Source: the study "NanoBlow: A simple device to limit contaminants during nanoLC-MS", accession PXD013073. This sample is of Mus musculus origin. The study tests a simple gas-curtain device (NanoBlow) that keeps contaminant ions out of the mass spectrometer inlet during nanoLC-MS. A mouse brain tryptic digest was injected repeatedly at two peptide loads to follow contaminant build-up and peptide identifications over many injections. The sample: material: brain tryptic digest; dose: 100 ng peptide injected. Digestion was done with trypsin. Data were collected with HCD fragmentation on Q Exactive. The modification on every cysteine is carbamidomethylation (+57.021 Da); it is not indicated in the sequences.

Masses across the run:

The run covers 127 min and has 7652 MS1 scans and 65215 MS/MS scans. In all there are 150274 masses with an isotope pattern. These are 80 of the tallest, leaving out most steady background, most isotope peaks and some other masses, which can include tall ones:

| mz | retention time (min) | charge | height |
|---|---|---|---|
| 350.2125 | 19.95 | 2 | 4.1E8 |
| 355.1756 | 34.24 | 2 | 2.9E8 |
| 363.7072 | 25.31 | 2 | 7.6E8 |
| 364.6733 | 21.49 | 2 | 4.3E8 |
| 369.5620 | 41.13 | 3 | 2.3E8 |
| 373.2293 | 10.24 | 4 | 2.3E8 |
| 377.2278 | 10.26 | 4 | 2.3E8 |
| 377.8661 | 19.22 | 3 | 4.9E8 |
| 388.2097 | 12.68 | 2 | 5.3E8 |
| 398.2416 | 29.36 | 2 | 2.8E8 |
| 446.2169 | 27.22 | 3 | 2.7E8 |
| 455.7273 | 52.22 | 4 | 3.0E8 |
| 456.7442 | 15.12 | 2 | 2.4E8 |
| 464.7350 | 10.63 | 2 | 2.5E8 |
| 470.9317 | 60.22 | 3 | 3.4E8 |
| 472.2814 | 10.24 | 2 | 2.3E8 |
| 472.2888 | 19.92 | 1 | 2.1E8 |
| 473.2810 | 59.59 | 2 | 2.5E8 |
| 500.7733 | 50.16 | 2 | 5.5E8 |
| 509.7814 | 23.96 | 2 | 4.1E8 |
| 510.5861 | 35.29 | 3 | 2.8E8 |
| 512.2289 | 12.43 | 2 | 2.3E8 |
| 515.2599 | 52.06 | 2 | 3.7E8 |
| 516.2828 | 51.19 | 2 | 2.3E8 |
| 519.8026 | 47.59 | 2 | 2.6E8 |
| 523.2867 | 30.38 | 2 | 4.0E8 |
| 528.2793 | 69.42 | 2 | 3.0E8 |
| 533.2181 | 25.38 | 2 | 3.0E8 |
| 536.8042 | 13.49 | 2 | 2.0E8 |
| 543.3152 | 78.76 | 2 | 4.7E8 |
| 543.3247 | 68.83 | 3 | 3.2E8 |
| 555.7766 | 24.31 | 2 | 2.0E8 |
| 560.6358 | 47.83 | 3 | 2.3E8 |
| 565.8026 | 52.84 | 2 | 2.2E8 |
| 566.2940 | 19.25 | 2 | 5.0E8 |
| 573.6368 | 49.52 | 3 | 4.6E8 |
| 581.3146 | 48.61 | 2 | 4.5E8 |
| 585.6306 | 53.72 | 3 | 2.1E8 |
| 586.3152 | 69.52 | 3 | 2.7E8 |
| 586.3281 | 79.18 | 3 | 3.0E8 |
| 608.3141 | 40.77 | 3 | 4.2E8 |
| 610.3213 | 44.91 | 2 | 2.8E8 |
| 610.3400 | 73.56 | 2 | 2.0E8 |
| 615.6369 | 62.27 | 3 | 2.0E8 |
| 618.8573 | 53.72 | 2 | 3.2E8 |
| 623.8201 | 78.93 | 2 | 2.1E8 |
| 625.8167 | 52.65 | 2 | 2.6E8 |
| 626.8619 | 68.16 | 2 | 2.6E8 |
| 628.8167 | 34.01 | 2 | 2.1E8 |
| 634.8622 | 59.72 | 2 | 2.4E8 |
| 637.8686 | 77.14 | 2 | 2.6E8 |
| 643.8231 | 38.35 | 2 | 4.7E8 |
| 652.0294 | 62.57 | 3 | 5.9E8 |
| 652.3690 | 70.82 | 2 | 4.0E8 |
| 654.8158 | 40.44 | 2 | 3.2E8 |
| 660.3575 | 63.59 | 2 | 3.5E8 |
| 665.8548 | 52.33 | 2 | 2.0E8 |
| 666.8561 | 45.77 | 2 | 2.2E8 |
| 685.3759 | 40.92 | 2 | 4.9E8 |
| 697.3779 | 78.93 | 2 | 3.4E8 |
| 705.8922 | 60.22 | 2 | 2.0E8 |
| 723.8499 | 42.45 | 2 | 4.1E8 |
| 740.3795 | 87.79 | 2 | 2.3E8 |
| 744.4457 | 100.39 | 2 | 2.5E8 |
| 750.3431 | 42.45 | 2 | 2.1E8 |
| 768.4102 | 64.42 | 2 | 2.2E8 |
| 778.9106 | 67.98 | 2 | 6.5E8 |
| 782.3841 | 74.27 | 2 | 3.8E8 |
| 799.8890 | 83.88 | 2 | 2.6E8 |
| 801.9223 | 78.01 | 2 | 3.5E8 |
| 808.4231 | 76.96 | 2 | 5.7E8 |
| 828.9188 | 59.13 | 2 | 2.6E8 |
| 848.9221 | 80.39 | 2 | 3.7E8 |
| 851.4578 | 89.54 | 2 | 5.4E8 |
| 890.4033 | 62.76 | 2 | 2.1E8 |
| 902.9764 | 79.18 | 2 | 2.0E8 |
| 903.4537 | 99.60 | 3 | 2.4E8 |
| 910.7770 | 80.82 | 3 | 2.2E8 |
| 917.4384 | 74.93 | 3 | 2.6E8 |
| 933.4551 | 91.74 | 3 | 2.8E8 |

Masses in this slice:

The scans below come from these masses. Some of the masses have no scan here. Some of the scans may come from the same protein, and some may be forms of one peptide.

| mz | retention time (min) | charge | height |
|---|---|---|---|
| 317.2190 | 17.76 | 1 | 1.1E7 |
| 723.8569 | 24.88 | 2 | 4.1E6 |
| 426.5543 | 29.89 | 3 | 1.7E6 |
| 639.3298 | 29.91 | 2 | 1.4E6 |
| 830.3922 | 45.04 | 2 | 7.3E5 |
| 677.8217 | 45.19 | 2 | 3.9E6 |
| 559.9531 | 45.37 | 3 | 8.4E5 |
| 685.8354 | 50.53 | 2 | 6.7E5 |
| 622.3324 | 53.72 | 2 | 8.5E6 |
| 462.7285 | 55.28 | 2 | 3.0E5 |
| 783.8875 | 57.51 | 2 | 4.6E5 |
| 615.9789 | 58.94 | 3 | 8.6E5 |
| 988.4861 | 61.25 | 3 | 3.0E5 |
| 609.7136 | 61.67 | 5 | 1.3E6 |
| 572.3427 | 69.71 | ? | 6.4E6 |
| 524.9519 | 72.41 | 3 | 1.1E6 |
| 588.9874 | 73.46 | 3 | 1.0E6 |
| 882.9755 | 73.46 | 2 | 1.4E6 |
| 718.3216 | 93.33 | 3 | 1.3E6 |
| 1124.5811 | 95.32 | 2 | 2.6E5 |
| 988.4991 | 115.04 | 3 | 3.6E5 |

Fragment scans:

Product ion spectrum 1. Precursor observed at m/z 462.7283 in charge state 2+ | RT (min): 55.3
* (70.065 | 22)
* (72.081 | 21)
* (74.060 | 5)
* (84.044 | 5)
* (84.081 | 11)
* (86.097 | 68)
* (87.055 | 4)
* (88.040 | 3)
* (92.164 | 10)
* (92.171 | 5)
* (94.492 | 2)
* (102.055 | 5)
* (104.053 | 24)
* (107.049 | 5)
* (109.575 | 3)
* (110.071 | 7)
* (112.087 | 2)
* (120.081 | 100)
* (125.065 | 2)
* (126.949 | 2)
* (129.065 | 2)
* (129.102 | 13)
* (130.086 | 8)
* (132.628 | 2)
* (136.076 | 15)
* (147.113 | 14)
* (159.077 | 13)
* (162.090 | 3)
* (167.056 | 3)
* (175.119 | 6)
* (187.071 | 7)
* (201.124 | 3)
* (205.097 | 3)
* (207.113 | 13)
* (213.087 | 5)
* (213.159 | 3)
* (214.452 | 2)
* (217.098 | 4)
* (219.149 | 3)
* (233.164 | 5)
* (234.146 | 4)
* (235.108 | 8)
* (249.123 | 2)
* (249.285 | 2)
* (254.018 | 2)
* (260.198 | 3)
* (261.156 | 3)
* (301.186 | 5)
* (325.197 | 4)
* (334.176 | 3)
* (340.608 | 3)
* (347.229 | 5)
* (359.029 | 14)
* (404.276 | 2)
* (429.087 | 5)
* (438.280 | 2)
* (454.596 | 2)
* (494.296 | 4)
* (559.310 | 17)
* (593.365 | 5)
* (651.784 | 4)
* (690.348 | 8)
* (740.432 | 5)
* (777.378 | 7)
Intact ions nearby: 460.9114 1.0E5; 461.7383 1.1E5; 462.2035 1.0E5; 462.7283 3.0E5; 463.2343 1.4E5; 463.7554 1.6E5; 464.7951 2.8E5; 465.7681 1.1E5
Proposed peptide: FSMPDLSK, probability 99%
Labelled peaks: 147.11 y1+; 234.15 y2+; 347.23 y3+; 559.31 y5+; 690.35 y6+; 777.38 y7+; 235.11 b2+; 129.10 y1-H2O+; 130.09 y1-NH3+; 217.10 b2-H2O+; 207.11 a2+; 201.12 internal LS; 213.09 internal PD; 70.07 immonium P; 84.08 immonium K-NH3; 86.10 immonium L/I; 88.04 immonium D; 104.05 immonium M; 120.08 immonium F

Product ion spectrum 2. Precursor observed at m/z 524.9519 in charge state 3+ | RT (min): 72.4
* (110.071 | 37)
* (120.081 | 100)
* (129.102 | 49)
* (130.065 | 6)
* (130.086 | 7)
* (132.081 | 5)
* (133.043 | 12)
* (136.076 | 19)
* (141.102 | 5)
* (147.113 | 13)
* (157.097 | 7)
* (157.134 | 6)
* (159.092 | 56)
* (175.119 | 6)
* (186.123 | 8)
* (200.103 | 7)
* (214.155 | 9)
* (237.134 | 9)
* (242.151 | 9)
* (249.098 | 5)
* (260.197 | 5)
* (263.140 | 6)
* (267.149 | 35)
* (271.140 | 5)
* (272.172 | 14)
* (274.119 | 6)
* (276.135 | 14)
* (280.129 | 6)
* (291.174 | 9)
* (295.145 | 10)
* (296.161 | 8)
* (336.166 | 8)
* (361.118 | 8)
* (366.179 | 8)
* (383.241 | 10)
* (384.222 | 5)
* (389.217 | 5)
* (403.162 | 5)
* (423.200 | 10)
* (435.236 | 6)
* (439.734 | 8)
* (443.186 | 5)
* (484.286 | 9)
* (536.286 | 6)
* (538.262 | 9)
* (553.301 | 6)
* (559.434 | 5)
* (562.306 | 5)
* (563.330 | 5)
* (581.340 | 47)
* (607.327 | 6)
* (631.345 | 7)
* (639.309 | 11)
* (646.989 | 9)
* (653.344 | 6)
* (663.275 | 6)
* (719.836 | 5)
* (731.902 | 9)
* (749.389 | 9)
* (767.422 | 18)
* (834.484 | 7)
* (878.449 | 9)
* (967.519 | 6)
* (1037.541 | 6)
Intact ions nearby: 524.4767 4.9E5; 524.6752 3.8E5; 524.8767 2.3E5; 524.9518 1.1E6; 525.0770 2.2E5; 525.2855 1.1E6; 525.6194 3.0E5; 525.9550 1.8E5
Proposed peptide: FFQLAAQWPTHVK, probability 99%
Labelled peaks: 147.11 y1+; 383.24 y3+; 484.29 y4+; 581.34 y5+; 291.17 y5++; 767.42 y6+; 1037.54 y9+; 295.15 b2+; 423.20 b3+; 536.29 b4+; 607.33 b5+; 129.10 y1-H2O+; 130.09 y1-NH3+; 563.33 y5-H2O+; 878.45 y7-NH3+; 439.73 y7-NH3++; 631.35 y11-NH3++; 267.15 a2+; 200.10 internal AQ; 214.16 internal QL-CO; 237.13 internal HV; 242.15 internal QL; 271.14 internal AAQ; 276.14 internal FQ; 336.17 internal PTH; 384.22 internal QLAA; 389.22 internal FQL; 435.24 internal PTHV; 110.07 immonium H; 120.08 immonium F; 159.09 immonium W

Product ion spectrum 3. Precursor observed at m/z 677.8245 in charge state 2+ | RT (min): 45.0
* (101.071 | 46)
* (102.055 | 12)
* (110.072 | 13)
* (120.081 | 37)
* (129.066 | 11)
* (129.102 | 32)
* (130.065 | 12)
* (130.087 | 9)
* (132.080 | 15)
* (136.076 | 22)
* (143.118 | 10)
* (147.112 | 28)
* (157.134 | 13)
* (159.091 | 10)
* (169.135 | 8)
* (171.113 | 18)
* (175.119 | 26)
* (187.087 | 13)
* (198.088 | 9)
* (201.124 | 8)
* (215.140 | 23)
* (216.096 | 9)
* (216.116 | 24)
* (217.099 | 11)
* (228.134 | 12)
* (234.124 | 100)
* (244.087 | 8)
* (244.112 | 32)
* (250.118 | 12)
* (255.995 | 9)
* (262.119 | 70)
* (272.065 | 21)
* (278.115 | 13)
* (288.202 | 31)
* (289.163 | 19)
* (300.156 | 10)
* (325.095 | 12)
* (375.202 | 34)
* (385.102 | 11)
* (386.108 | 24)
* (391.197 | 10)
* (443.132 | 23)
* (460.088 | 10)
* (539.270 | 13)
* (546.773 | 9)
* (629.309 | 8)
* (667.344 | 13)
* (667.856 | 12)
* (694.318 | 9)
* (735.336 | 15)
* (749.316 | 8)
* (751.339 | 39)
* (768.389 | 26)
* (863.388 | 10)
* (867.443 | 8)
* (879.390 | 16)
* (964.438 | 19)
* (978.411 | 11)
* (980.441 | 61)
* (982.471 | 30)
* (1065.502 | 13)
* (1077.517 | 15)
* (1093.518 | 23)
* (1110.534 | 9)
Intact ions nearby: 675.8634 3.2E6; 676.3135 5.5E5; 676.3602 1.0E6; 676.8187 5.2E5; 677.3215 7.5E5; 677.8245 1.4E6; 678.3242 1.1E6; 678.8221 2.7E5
Proposed peptide: NFITQGP[Oxidation]YENR, probability 70%
Labelled peaks: 175.12 y1+; 289.16 y2+; 694.32 y5+; 751.34 y6+; 879.39 y7+; 980.44 y8+; 1093.52 y9+; 262.12 b2+; 375.20 b3+; 244.11 b2-H2O+; 234.12 a2+; 101.07 immonium Q; 102.06 immonium E; 120.08 immonium F; 136.08 immonium Y

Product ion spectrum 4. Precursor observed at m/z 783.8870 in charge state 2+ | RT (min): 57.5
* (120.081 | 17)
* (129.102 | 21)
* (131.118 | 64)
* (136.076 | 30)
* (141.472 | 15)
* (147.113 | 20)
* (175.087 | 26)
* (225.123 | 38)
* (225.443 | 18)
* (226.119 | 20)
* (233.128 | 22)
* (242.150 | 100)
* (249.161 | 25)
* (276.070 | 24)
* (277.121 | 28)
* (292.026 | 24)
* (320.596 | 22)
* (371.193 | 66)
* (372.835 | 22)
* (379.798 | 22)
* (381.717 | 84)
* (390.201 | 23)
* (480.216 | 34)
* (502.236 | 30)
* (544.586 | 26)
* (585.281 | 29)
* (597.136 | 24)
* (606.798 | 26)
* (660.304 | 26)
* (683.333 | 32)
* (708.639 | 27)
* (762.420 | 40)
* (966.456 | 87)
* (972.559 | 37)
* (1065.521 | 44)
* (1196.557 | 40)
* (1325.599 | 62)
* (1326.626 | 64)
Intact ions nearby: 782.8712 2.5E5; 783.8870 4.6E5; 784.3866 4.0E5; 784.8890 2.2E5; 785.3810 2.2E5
Proposed peptide: LQEMVSSIQASMDK, probability 90%
Labelled peaks: 147.11 y1+; 480.22 y4+; 966.46 y9+; 1065.52 y10+; 1196.56 y11+; 1325.60 y12+; 242.15 b2+; 371.19 b3+; 502.24 b4+; 129.10 y1-H2O+; 225.12 b2-NH3+

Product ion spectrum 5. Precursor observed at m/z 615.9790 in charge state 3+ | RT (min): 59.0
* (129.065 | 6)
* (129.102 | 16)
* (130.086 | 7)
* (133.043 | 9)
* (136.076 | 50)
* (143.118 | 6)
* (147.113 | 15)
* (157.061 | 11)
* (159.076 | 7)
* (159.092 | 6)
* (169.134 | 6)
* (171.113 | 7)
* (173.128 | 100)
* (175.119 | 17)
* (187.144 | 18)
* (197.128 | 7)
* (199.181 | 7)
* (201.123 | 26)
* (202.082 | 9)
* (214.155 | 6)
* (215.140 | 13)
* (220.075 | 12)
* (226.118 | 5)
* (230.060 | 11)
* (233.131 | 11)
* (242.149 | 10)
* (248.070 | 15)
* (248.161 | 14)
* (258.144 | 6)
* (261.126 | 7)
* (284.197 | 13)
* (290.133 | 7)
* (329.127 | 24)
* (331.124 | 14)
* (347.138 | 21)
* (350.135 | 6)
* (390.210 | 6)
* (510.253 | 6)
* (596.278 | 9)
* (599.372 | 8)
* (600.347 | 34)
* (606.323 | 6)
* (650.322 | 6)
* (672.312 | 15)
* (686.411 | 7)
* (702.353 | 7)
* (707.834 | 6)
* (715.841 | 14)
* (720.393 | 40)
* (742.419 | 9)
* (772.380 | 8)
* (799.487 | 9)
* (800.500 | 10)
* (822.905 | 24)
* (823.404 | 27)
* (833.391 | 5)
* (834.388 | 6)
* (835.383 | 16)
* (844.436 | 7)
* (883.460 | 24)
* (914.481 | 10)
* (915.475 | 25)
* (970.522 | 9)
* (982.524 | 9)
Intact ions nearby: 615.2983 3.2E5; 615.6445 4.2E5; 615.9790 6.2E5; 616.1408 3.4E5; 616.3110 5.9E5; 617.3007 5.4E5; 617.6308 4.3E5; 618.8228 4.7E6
Proposed peptide: TGAMLGQSEELQPLSQR selected as M+1, probability 65% or SYMHRDVITHVVCTK, probability 5%
Different peptides fit this precursor.
Labelled peaks (best match): 175.12 y1+; 390.21 y3+; 600.35 y5+; 159.08 b2+

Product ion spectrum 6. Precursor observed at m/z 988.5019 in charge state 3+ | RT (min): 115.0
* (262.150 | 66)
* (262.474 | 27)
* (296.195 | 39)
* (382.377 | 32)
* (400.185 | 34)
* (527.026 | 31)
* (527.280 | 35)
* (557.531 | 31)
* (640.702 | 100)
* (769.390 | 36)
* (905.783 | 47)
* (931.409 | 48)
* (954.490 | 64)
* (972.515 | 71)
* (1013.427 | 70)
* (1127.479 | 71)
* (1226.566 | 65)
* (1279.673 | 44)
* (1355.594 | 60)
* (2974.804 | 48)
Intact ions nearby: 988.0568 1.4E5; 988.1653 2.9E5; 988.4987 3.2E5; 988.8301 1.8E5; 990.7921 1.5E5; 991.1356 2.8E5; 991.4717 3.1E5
Proposed peptide: EGLIGLLQEGNTAVLVEVNCETDFVSR selected as M+1, probability 30% or EGLIGLLQEGN[Deamidated]TAVLVEVNCETDFVSR, probability 20% or EGLIGLLQ[Deamidated]EGNTAVLVEVNCETDFVSR, probability 5%
The extra dalton could be deamidation or an isotope peak.
Labelled peaks (best match): 262.15 y2+; 1013.43 y8+; 1127.48 y9+; 1226.57 y10+; 1355.59 y11+; 1279.67 b13-NH3+

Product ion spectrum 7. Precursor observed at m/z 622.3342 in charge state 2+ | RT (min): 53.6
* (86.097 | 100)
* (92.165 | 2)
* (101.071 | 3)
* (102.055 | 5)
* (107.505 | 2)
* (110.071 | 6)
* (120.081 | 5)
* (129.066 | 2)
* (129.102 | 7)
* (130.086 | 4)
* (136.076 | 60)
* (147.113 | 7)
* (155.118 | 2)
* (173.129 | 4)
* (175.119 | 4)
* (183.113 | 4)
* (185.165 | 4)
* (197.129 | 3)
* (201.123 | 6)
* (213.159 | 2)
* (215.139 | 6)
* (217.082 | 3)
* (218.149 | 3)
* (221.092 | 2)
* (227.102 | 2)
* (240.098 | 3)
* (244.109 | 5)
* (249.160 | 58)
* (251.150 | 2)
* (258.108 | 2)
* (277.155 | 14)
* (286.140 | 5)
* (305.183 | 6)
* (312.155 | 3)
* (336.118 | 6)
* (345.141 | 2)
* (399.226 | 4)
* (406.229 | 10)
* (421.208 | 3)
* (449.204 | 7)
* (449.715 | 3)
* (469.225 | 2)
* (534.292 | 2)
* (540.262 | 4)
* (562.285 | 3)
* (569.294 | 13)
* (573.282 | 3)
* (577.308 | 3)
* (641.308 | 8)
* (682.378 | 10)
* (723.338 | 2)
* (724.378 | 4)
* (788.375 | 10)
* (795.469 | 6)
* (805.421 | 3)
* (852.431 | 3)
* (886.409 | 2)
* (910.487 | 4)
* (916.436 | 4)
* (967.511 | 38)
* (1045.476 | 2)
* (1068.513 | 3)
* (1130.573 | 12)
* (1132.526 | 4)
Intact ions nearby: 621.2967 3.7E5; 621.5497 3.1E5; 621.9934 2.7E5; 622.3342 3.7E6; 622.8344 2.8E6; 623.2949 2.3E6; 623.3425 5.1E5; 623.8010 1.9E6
Proposed peptide: IYGDIIYTSAK, probability 99%
Labelled peaks: 147.11 y1+; 218.15 y2+; 305.18 y3+; 406.23 y4+; 569.29 y5+; 682.38 y6+; 795.47 y7+; 910.49 y8+; 967.51 y9+; 1130.57 y10+; 277.16 b2+; 449.20 b4+; 562.29 b5+; 129.10 y1-H2O+; 130.09 y1-NH3+; 201.12 y2-NH3+; 249.16 a2+; 421.21 a4+; 534.29 a5+; 221.09 internal YG; 286.14 internal GDI; 336.12 internal YGD; 399.23 internal GDII; 86.10 immonium L/I; 136.08 immonium Y

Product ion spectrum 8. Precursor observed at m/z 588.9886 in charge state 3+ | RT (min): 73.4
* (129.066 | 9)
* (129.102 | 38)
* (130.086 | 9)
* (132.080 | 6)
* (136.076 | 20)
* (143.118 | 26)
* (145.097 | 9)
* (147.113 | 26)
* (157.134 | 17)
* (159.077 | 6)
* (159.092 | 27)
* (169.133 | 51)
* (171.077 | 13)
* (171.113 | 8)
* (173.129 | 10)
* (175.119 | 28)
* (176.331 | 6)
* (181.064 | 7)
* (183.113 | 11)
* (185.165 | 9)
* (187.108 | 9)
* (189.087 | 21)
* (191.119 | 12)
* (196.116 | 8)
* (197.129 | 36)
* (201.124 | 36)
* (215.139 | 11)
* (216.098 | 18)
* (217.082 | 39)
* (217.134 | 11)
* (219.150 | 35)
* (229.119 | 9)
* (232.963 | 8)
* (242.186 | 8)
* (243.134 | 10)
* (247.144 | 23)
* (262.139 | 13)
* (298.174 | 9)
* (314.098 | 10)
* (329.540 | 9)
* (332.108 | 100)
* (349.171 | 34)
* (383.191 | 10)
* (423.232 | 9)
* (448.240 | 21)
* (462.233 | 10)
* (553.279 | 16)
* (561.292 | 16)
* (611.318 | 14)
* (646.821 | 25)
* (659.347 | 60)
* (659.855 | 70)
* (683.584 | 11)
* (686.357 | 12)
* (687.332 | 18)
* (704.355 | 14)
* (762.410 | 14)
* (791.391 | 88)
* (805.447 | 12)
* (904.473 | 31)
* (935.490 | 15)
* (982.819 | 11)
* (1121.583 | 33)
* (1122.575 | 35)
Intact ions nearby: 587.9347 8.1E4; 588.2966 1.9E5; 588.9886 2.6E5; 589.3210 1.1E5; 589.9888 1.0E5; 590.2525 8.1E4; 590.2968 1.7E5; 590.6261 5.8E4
Proposed peptide: VFLTTAEVISQQVSDK, probability 99%
Labelled peaks: 147.11 y1+; 262.14 y2+; 349.17 y3+; 448.24 y4+; 704.36 y6+; 791.39 y7+; 904.47 y8+; 247.14 b2+; 129.10 y1-H2O+; 130.09 y1-NH3+; 687.33 y6-NH3+; 219.15 a2+

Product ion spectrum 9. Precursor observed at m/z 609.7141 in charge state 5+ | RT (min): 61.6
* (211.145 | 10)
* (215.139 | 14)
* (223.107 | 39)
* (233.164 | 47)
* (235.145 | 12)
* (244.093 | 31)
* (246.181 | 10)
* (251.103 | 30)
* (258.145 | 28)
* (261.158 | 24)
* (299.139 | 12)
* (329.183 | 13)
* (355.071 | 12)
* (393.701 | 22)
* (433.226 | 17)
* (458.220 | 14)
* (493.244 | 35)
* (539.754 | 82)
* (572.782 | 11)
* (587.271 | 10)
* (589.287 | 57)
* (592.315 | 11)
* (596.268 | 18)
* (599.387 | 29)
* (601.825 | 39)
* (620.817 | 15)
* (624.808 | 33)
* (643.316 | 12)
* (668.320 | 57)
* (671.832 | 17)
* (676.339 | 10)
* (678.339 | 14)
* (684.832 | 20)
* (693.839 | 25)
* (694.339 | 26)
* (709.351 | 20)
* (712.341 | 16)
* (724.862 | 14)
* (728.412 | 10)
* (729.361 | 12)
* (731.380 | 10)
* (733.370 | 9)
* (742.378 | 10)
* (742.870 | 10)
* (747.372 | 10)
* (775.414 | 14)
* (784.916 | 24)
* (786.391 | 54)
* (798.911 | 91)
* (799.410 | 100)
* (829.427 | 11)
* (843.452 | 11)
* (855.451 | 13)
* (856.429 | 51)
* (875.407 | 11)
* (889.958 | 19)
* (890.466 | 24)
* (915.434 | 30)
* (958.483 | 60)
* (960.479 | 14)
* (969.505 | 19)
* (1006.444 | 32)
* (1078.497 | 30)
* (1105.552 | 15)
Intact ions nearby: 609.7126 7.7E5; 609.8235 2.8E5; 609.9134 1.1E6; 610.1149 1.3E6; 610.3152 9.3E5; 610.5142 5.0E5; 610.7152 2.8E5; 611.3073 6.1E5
Proposed peptide: GADINAPDKH[Oxidation]HITPLLSAVYEGHVSCVK, probability 30% or GADINAPDKHH[Oxidation]ITPLLSAVYEGHVSCVK, probability 30% or GADINAP[Oxidation]DKHHITPLLSAVYEGHVSCVK, probability 10%
The peaks do not settle the modification site.
Labelled peaks (best match): 246.18 y2+; 493.24 y4+; 592.32 y5+; 786.39 y7+; 393.70 y7++; 915.43 y8+; 458.22 y8++; 1078.50 y9+; 539.75 y9++; 589.29 y10++; 624.81 y11++; 668.32 y12++; 724.86 y13++; 244.09 b3+; 643.32 b12++; 693.84 b13++; 798.91 b15++; 855.45 b16++; 712.34 y6-NH3+; 684.83 b13-H2O++; 733.37 b14-H2O++; 889.96 b17-H2O++; 211.15 internal PL; 215.14 internal IT; 258.15 internal SAV; 694.34 b13++ 13C; 799.41 b15++ 13C; 890.47 b17-H2O++ 13C

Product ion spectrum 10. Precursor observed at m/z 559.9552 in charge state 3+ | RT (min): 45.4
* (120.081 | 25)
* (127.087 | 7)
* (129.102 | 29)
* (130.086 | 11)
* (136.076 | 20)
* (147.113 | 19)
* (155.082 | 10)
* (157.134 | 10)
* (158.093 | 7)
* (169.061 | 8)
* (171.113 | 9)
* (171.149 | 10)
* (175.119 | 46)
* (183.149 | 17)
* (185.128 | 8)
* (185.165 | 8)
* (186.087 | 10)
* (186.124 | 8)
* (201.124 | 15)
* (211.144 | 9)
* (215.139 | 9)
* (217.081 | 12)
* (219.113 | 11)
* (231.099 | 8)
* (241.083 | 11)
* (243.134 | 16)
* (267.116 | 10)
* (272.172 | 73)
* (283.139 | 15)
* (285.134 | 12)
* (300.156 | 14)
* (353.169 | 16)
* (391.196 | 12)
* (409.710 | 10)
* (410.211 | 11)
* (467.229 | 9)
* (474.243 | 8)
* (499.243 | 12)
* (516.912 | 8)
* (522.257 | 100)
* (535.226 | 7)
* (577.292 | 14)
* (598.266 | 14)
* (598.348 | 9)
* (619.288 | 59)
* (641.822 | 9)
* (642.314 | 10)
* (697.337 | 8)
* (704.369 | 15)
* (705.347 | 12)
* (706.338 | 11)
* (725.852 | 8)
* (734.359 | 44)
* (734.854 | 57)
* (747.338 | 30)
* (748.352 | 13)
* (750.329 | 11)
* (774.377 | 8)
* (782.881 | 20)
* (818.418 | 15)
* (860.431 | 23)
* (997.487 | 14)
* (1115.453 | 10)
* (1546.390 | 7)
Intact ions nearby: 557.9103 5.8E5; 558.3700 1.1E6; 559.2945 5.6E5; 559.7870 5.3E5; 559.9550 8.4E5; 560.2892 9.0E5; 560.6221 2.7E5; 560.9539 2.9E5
Proposed peptide: LPGQEGVHIQPMSER, probability 99%
Labelled peaks: 175.12 y1+; 391.20 y3+; 619.29 y5+; 747.34 y6+; 860.43 y7+; 997.49 y8+; 499.24 y8++; 577.29 y10++; 641.82 y11++; 734.36 y13++; 782.88 y14++; 522.26 y14+++; 211.14 b2+; 818.42 b8+; 409.71 b8++; 158.09 y1-NH3+; 697.34 y12-NH3++; 725.85 y13-NH3++; 774.38 y14-NH3++; 183.15 a2+; 283.14 internal PGQ

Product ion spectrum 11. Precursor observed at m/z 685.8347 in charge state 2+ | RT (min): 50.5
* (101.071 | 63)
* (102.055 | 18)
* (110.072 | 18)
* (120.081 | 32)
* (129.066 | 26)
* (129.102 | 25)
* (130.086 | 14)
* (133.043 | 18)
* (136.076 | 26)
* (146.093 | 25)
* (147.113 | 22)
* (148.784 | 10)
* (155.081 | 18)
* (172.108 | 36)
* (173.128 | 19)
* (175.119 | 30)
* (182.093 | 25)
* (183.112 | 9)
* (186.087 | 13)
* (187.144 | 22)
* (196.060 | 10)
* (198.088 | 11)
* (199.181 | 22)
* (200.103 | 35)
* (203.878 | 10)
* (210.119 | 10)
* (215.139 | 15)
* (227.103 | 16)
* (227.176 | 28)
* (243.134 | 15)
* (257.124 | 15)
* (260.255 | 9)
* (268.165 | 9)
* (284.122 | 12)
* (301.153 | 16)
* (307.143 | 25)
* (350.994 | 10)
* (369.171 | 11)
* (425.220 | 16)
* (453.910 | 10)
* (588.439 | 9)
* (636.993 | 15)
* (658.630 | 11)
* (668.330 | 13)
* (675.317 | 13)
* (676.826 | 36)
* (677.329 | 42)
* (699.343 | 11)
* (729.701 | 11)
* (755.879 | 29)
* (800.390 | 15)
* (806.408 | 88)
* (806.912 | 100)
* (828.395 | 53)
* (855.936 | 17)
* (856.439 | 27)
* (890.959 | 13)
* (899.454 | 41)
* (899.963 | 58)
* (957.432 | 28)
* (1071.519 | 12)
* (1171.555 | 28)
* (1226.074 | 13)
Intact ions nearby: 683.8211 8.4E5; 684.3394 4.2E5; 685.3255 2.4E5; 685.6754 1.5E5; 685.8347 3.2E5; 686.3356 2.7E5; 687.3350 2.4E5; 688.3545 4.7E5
Proposed peptide: QATLESSSFLCK, probability 99%
Labelled peaks: 147.11 y1+; 307.14 y2+; 828.40 y7+; 957.43 y8+; 1171.56 y10+; 200.10 b2+; 301.15 b3+; 129.10 y1-H2O+; 130.09 y1-NH3+; 182.09 b2-H2O+; 284.12 b3-NH3+; 101.07 a1+; 172.11 a2+; 676.83 parent-H2O++; 102.06 immonium E; 120.08 immonium F; 133.04 immonium C(cam); 677.33 parent-H2O++ 13C

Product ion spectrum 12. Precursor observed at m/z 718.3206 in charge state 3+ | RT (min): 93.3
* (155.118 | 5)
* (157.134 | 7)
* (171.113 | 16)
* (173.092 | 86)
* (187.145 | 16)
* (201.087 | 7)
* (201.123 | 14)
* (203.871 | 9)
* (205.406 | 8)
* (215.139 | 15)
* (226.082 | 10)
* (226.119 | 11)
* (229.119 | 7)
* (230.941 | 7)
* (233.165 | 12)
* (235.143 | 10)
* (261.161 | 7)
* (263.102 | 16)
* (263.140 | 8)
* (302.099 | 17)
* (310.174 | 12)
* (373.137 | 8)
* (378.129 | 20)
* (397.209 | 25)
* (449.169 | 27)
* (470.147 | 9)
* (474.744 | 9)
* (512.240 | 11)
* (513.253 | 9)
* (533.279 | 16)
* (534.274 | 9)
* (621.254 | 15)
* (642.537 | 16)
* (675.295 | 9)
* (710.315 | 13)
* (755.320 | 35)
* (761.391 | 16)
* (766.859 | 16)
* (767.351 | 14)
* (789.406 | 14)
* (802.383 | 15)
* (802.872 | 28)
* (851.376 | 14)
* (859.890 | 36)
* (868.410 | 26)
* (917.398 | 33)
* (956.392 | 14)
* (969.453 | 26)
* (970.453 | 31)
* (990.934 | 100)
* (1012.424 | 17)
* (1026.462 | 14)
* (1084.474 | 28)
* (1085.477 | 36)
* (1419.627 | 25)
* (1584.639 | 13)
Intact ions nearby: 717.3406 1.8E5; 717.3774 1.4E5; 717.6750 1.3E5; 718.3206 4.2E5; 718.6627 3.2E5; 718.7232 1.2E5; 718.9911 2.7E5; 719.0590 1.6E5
Proposed peptide: TAFDDAIAELDTLNEDSYK plus a sodium ion in place of a proton (+21.982 Da), site not determined, probability 90%
Labelled peaks: 310.17 y2+; 397.21 y3+; 512.24 y4+; 755.32 y6+; 868.41 y7+; 969.45 y8+; 1084.47 y9+; 1419.63 y12+; 710.32 y12++; 766.86 y13++; 802.38 y14++; 859.89 y15++; 917.40 y16++; 990.93 y17++; 1026.46 y18++; 173.09 b2+; 621.25 b6+; 956.39 b9+; 851.38 y7-NH3+; 187.15 internal TL-CO; 201.12 internal LD-CO; 215.14 internal TL; 229.12 internal LD; 263.10 internal FD; 302.10 internal DDA; 378.13 internal FDD; 449.17 internal AFDD; 970.45 y8+ 13C; 1085.48 y9+ 13C

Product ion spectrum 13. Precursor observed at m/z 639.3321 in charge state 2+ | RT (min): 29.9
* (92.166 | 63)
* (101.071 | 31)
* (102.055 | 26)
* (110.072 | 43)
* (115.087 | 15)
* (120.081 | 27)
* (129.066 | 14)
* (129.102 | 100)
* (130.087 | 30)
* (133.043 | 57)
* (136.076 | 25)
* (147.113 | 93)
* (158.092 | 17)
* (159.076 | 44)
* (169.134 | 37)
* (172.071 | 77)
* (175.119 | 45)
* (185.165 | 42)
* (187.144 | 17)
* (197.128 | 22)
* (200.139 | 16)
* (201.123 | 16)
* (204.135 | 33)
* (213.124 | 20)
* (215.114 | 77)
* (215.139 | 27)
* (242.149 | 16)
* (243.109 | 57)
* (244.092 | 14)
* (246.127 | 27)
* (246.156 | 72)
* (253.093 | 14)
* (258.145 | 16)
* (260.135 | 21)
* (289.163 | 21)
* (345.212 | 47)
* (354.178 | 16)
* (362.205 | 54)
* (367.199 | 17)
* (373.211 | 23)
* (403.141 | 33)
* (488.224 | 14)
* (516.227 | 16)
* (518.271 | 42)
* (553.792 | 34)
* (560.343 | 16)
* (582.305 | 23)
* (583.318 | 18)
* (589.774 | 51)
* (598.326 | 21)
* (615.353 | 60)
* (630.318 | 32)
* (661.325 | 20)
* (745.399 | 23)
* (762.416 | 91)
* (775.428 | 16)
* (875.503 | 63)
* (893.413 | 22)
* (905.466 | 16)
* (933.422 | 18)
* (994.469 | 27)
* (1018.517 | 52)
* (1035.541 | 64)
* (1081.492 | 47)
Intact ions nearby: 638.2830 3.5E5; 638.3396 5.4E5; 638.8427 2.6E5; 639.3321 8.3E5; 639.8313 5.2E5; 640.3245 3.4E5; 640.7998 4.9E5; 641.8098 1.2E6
Proposed peptide: GGGACLFNRPTK, probability 99%
Labelled peaks: 147.11 y1+; 345.21 y3+; 615.35 y5+; 762.42 y6+; 875.50 y7+; 1035.54 y8+; 518.27 y8++; 553.79 y9++; 582.31 y10++; 172.07 b3+; 243.11 b4+; 403.14 b5+; 516.23 b6+; 933.42 b9+; 129.10 y1-H2O+; 130.09 y1-NH3+; 598.33 y5-NH3+; 745.40 y6-NH3+; 1018.52 y8-NH3+; 215.11 a4+; 630.32 parent-H2O++; 101.07 internal GA-CO; 129.07 internal GA; 120.08 immonium F; 133.04 immonium C(cam)

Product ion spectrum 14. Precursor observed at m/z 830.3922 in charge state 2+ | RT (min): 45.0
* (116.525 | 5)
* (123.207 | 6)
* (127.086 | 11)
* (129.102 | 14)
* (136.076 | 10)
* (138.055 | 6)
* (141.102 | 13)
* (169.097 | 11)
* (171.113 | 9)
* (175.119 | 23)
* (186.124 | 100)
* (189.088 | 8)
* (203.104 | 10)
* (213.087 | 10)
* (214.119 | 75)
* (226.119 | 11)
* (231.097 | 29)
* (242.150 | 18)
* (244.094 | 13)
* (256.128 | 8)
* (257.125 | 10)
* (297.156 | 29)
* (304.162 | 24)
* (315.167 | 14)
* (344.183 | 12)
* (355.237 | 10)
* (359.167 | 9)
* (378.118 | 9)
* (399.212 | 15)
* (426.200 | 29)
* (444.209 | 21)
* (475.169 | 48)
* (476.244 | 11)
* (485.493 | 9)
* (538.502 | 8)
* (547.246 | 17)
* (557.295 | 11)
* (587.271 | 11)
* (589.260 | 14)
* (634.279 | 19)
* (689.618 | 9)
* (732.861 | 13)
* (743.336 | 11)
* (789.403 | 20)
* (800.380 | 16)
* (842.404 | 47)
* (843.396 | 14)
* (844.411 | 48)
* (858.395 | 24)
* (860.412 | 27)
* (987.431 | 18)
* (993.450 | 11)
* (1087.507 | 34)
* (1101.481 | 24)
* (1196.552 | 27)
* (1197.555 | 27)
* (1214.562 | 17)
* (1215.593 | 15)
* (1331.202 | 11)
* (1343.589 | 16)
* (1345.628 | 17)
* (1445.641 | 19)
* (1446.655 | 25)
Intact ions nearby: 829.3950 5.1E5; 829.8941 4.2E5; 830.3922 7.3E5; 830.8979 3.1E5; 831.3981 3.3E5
Proposed peptide: NVTELNEP[Oxidation]LSNEER, probability 70%
Labelled peaks: 175.12 y1+; 304.16 y2+; 547.25 y4+; 634.28 y5+; 860.41 y7+; 1345.63 y11+; 214.12 b2+; 315.17 b3+; 444.21 b4+; 557.30 b5+; 800.38 b7+; 842.40 y7-H2O+; 297.16 b3-H2O+; 426.20 b4-H2O+; 186.12 a2+; 203.10 internal TE-CO; 213.09 internal TE-H2O; 231.10 internal TE; 244.09 internal NE; 344.18 internal TEL

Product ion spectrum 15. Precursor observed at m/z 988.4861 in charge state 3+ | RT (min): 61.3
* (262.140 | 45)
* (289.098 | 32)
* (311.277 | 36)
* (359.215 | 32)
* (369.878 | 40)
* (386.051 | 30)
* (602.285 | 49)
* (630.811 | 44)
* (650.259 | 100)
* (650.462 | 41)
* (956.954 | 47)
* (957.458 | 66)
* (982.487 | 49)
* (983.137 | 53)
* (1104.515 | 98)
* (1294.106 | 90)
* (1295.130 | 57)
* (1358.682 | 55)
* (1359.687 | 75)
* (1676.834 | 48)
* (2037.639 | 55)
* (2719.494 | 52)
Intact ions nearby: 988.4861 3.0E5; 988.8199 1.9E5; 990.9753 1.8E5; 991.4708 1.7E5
Proposed peptide: KTFPTVN[Deamidated]PSTGEVICQVAEGNKEDVDK, probability 45%
Labelled peaks: 262.14 y2+; 1104.52 y10+; 602.29 y11++; 1294.11 y24++; 630.81 b12++; 1359.69 b13+; 359.22 b3-H2O+; 957.46 b18-NH3++; 982.49 parent-H2O+++; 289.10 internal CQ

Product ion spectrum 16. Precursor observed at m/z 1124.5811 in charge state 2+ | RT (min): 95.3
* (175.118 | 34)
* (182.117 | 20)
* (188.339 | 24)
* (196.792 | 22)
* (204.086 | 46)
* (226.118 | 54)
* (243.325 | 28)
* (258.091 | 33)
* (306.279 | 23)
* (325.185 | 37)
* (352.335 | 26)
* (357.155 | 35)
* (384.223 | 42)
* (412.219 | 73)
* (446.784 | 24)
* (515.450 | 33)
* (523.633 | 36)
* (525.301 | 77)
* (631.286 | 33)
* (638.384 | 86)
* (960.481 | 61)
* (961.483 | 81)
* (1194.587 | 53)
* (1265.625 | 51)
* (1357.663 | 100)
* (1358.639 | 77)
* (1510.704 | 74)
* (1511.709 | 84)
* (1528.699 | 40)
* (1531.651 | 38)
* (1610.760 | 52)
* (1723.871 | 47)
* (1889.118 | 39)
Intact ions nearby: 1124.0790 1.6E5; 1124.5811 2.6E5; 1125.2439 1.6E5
Proposed peptide: SPQVILVN[Deamidated]MASFPECTAAAIK, probability 70% or SPQVILVNMASFPECTAAAIK selected as M+1, probability 10%
The extra dalton could be deamidation or an isotope peak.
Labelled peaks (best match): 960.48 y9+; 1194.59 y11+; 1265.63 y12+; 1511.71 y14+; 1610.76 y15+; 1723.87 y16+; 412.22 b4+; 525.30 b5+; 638.38 b6+; 384.22 a4+; 325.19 internal PQV

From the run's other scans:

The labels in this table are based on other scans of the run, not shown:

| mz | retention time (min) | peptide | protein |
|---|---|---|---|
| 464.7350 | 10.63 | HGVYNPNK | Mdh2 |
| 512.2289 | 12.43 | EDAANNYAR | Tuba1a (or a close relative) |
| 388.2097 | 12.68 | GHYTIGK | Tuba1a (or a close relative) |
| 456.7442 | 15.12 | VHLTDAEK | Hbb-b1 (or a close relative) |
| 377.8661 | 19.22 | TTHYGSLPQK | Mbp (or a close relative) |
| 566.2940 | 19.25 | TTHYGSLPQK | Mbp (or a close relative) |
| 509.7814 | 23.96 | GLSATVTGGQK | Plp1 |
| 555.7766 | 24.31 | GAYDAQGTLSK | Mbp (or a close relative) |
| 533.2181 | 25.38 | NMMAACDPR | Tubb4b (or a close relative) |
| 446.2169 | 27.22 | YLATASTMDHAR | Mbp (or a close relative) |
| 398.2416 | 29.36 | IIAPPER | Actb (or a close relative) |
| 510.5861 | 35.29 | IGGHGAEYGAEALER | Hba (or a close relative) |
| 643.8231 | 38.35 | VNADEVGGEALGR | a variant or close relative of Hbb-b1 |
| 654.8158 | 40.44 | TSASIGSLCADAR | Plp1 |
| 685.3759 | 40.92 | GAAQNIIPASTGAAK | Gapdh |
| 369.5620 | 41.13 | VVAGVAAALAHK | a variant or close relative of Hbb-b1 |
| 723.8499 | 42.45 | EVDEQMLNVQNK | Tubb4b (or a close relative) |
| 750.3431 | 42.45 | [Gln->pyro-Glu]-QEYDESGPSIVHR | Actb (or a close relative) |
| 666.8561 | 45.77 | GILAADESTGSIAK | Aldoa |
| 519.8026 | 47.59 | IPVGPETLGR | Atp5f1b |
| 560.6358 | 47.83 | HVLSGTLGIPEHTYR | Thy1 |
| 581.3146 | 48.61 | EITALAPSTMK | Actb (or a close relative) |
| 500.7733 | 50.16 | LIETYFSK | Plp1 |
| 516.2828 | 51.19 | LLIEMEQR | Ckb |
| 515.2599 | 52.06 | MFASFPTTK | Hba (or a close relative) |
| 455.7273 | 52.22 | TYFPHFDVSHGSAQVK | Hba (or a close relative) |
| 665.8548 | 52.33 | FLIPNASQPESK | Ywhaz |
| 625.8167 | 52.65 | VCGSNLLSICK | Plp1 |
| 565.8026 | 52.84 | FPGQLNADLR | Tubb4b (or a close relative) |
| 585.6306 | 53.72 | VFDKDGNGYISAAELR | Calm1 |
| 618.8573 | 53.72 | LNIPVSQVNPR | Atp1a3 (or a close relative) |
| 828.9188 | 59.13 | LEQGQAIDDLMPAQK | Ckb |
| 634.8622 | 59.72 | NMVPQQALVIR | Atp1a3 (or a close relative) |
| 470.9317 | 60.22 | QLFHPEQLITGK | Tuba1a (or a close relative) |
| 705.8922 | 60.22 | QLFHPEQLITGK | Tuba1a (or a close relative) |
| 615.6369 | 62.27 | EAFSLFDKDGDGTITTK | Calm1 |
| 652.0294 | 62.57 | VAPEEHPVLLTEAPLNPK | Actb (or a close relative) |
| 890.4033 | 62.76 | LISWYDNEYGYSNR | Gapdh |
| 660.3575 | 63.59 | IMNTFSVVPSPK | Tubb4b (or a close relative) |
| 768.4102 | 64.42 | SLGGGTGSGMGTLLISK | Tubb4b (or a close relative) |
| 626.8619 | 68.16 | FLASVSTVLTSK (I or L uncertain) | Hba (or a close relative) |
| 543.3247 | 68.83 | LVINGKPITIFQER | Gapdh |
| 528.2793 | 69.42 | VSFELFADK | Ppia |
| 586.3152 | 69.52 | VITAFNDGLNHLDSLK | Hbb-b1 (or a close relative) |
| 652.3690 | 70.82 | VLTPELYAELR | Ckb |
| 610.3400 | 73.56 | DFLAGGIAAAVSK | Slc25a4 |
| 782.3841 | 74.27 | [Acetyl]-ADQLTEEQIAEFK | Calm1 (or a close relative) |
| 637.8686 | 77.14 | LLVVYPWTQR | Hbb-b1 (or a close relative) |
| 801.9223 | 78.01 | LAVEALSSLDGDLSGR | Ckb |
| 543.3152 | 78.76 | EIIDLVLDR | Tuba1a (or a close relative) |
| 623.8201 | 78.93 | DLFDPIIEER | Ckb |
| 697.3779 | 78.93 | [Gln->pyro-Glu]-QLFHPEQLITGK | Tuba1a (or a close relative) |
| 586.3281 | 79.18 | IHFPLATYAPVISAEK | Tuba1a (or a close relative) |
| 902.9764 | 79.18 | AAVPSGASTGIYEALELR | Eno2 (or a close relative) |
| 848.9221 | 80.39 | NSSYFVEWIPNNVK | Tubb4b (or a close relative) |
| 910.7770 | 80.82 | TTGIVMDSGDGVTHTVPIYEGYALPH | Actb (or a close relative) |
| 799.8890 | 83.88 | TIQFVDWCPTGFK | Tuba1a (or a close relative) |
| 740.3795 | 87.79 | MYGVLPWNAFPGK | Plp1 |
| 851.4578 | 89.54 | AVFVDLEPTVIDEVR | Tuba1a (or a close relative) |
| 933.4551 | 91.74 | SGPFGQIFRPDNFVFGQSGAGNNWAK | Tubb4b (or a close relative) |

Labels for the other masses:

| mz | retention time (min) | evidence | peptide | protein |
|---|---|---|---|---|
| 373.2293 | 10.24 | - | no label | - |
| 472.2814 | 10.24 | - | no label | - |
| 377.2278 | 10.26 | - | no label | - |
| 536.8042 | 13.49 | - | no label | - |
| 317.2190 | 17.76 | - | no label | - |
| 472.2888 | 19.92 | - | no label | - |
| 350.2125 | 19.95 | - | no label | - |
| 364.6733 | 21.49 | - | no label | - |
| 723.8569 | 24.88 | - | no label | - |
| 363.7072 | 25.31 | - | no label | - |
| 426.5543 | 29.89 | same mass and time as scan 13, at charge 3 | GGGACLFNRPTK | Adam23 |
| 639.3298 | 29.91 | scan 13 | GGGACLFNRPTK | Adam23 |
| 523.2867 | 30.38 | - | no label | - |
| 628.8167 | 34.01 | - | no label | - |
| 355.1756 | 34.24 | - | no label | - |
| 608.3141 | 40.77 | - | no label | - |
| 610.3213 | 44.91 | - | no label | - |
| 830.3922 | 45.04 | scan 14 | NVTELNEP[Oxidation]LSNEER (uncertain) | Ywhag, if the peptide is right |
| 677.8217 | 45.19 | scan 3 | NFITQGP[Oxidation]YENR (uncertain) | Atp6v1b2 (or a close relative), if the peptide is right |
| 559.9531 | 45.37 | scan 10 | LPGQEGVHIQPMSER | Prickle2 |
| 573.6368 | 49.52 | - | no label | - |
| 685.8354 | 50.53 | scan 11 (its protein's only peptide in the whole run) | QATLESSSFLCK | Gucy1a2 (rests on one peptide) |
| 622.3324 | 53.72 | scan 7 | IYGDIIYTSAK | Aldh5a1 |
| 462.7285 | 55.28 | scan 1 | FSMPDLSK | Prickle2 |
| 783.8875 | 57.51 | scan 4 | LQEMVSSIQASMDK | Vcpip1 |
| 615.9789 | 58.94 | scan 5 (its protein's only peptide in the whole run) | TGAMLGQSEELQPLSQR selected as M+1 (uncertain) | Epn2, if the peptide is right (rests on one peptide) |
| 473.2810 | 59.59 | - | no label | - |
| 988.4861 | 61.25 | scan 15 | KTFPTVN[Deamidated]PSTGEVICQVAEGNKEDVDK (only a guess) | Aldh2, if the peptide is right |
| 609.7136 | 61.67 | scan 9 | GADINAPDKH[Oxidation]HITPLLSAVYEGHVSCVK (only a guess) | Mtpn, if the peptide is right |
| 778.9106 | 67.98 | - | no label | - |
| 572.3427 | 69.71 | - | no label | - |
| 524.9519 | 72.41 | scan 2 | FFQLAAQWPTHVK | Pacs1 |
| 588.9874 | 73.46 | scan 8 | VFLTTAEVISQQVSDK | Me1 |
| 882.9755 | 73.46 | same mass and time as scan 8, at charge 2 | VFLTTAEVISQQVSDK | Me1 |
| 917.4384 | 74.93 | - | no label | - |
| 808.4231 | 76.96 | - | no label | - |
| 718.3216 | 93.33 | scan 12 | TAFDDAIAELDTLNEDSYK plus a sodium ion in place of a proton (+21.982 Da), site not determined | Ywhag |
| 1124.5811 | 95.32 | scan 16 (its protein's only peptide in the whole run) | SPQVILVN[Deamidated]MASFPECTAAAIK (uncertain) | Mrrf, if the peptide is right (rests on one peptide) |
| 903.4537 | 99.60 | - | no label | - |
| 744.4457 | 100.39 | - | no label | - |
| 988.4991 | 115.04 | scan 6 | EGLIGLLQEGNTAVLVEVNCETDFVSR selected as M+1 (only a guess) | Tsfm, if the peptide is right |

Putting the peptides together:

- Scans 1 and 10: 2 peptides of Prickle-like protein 2 (Prickle2, Q80Y24). These scans cover residues 571-578 and 655-669 of its 845 residues.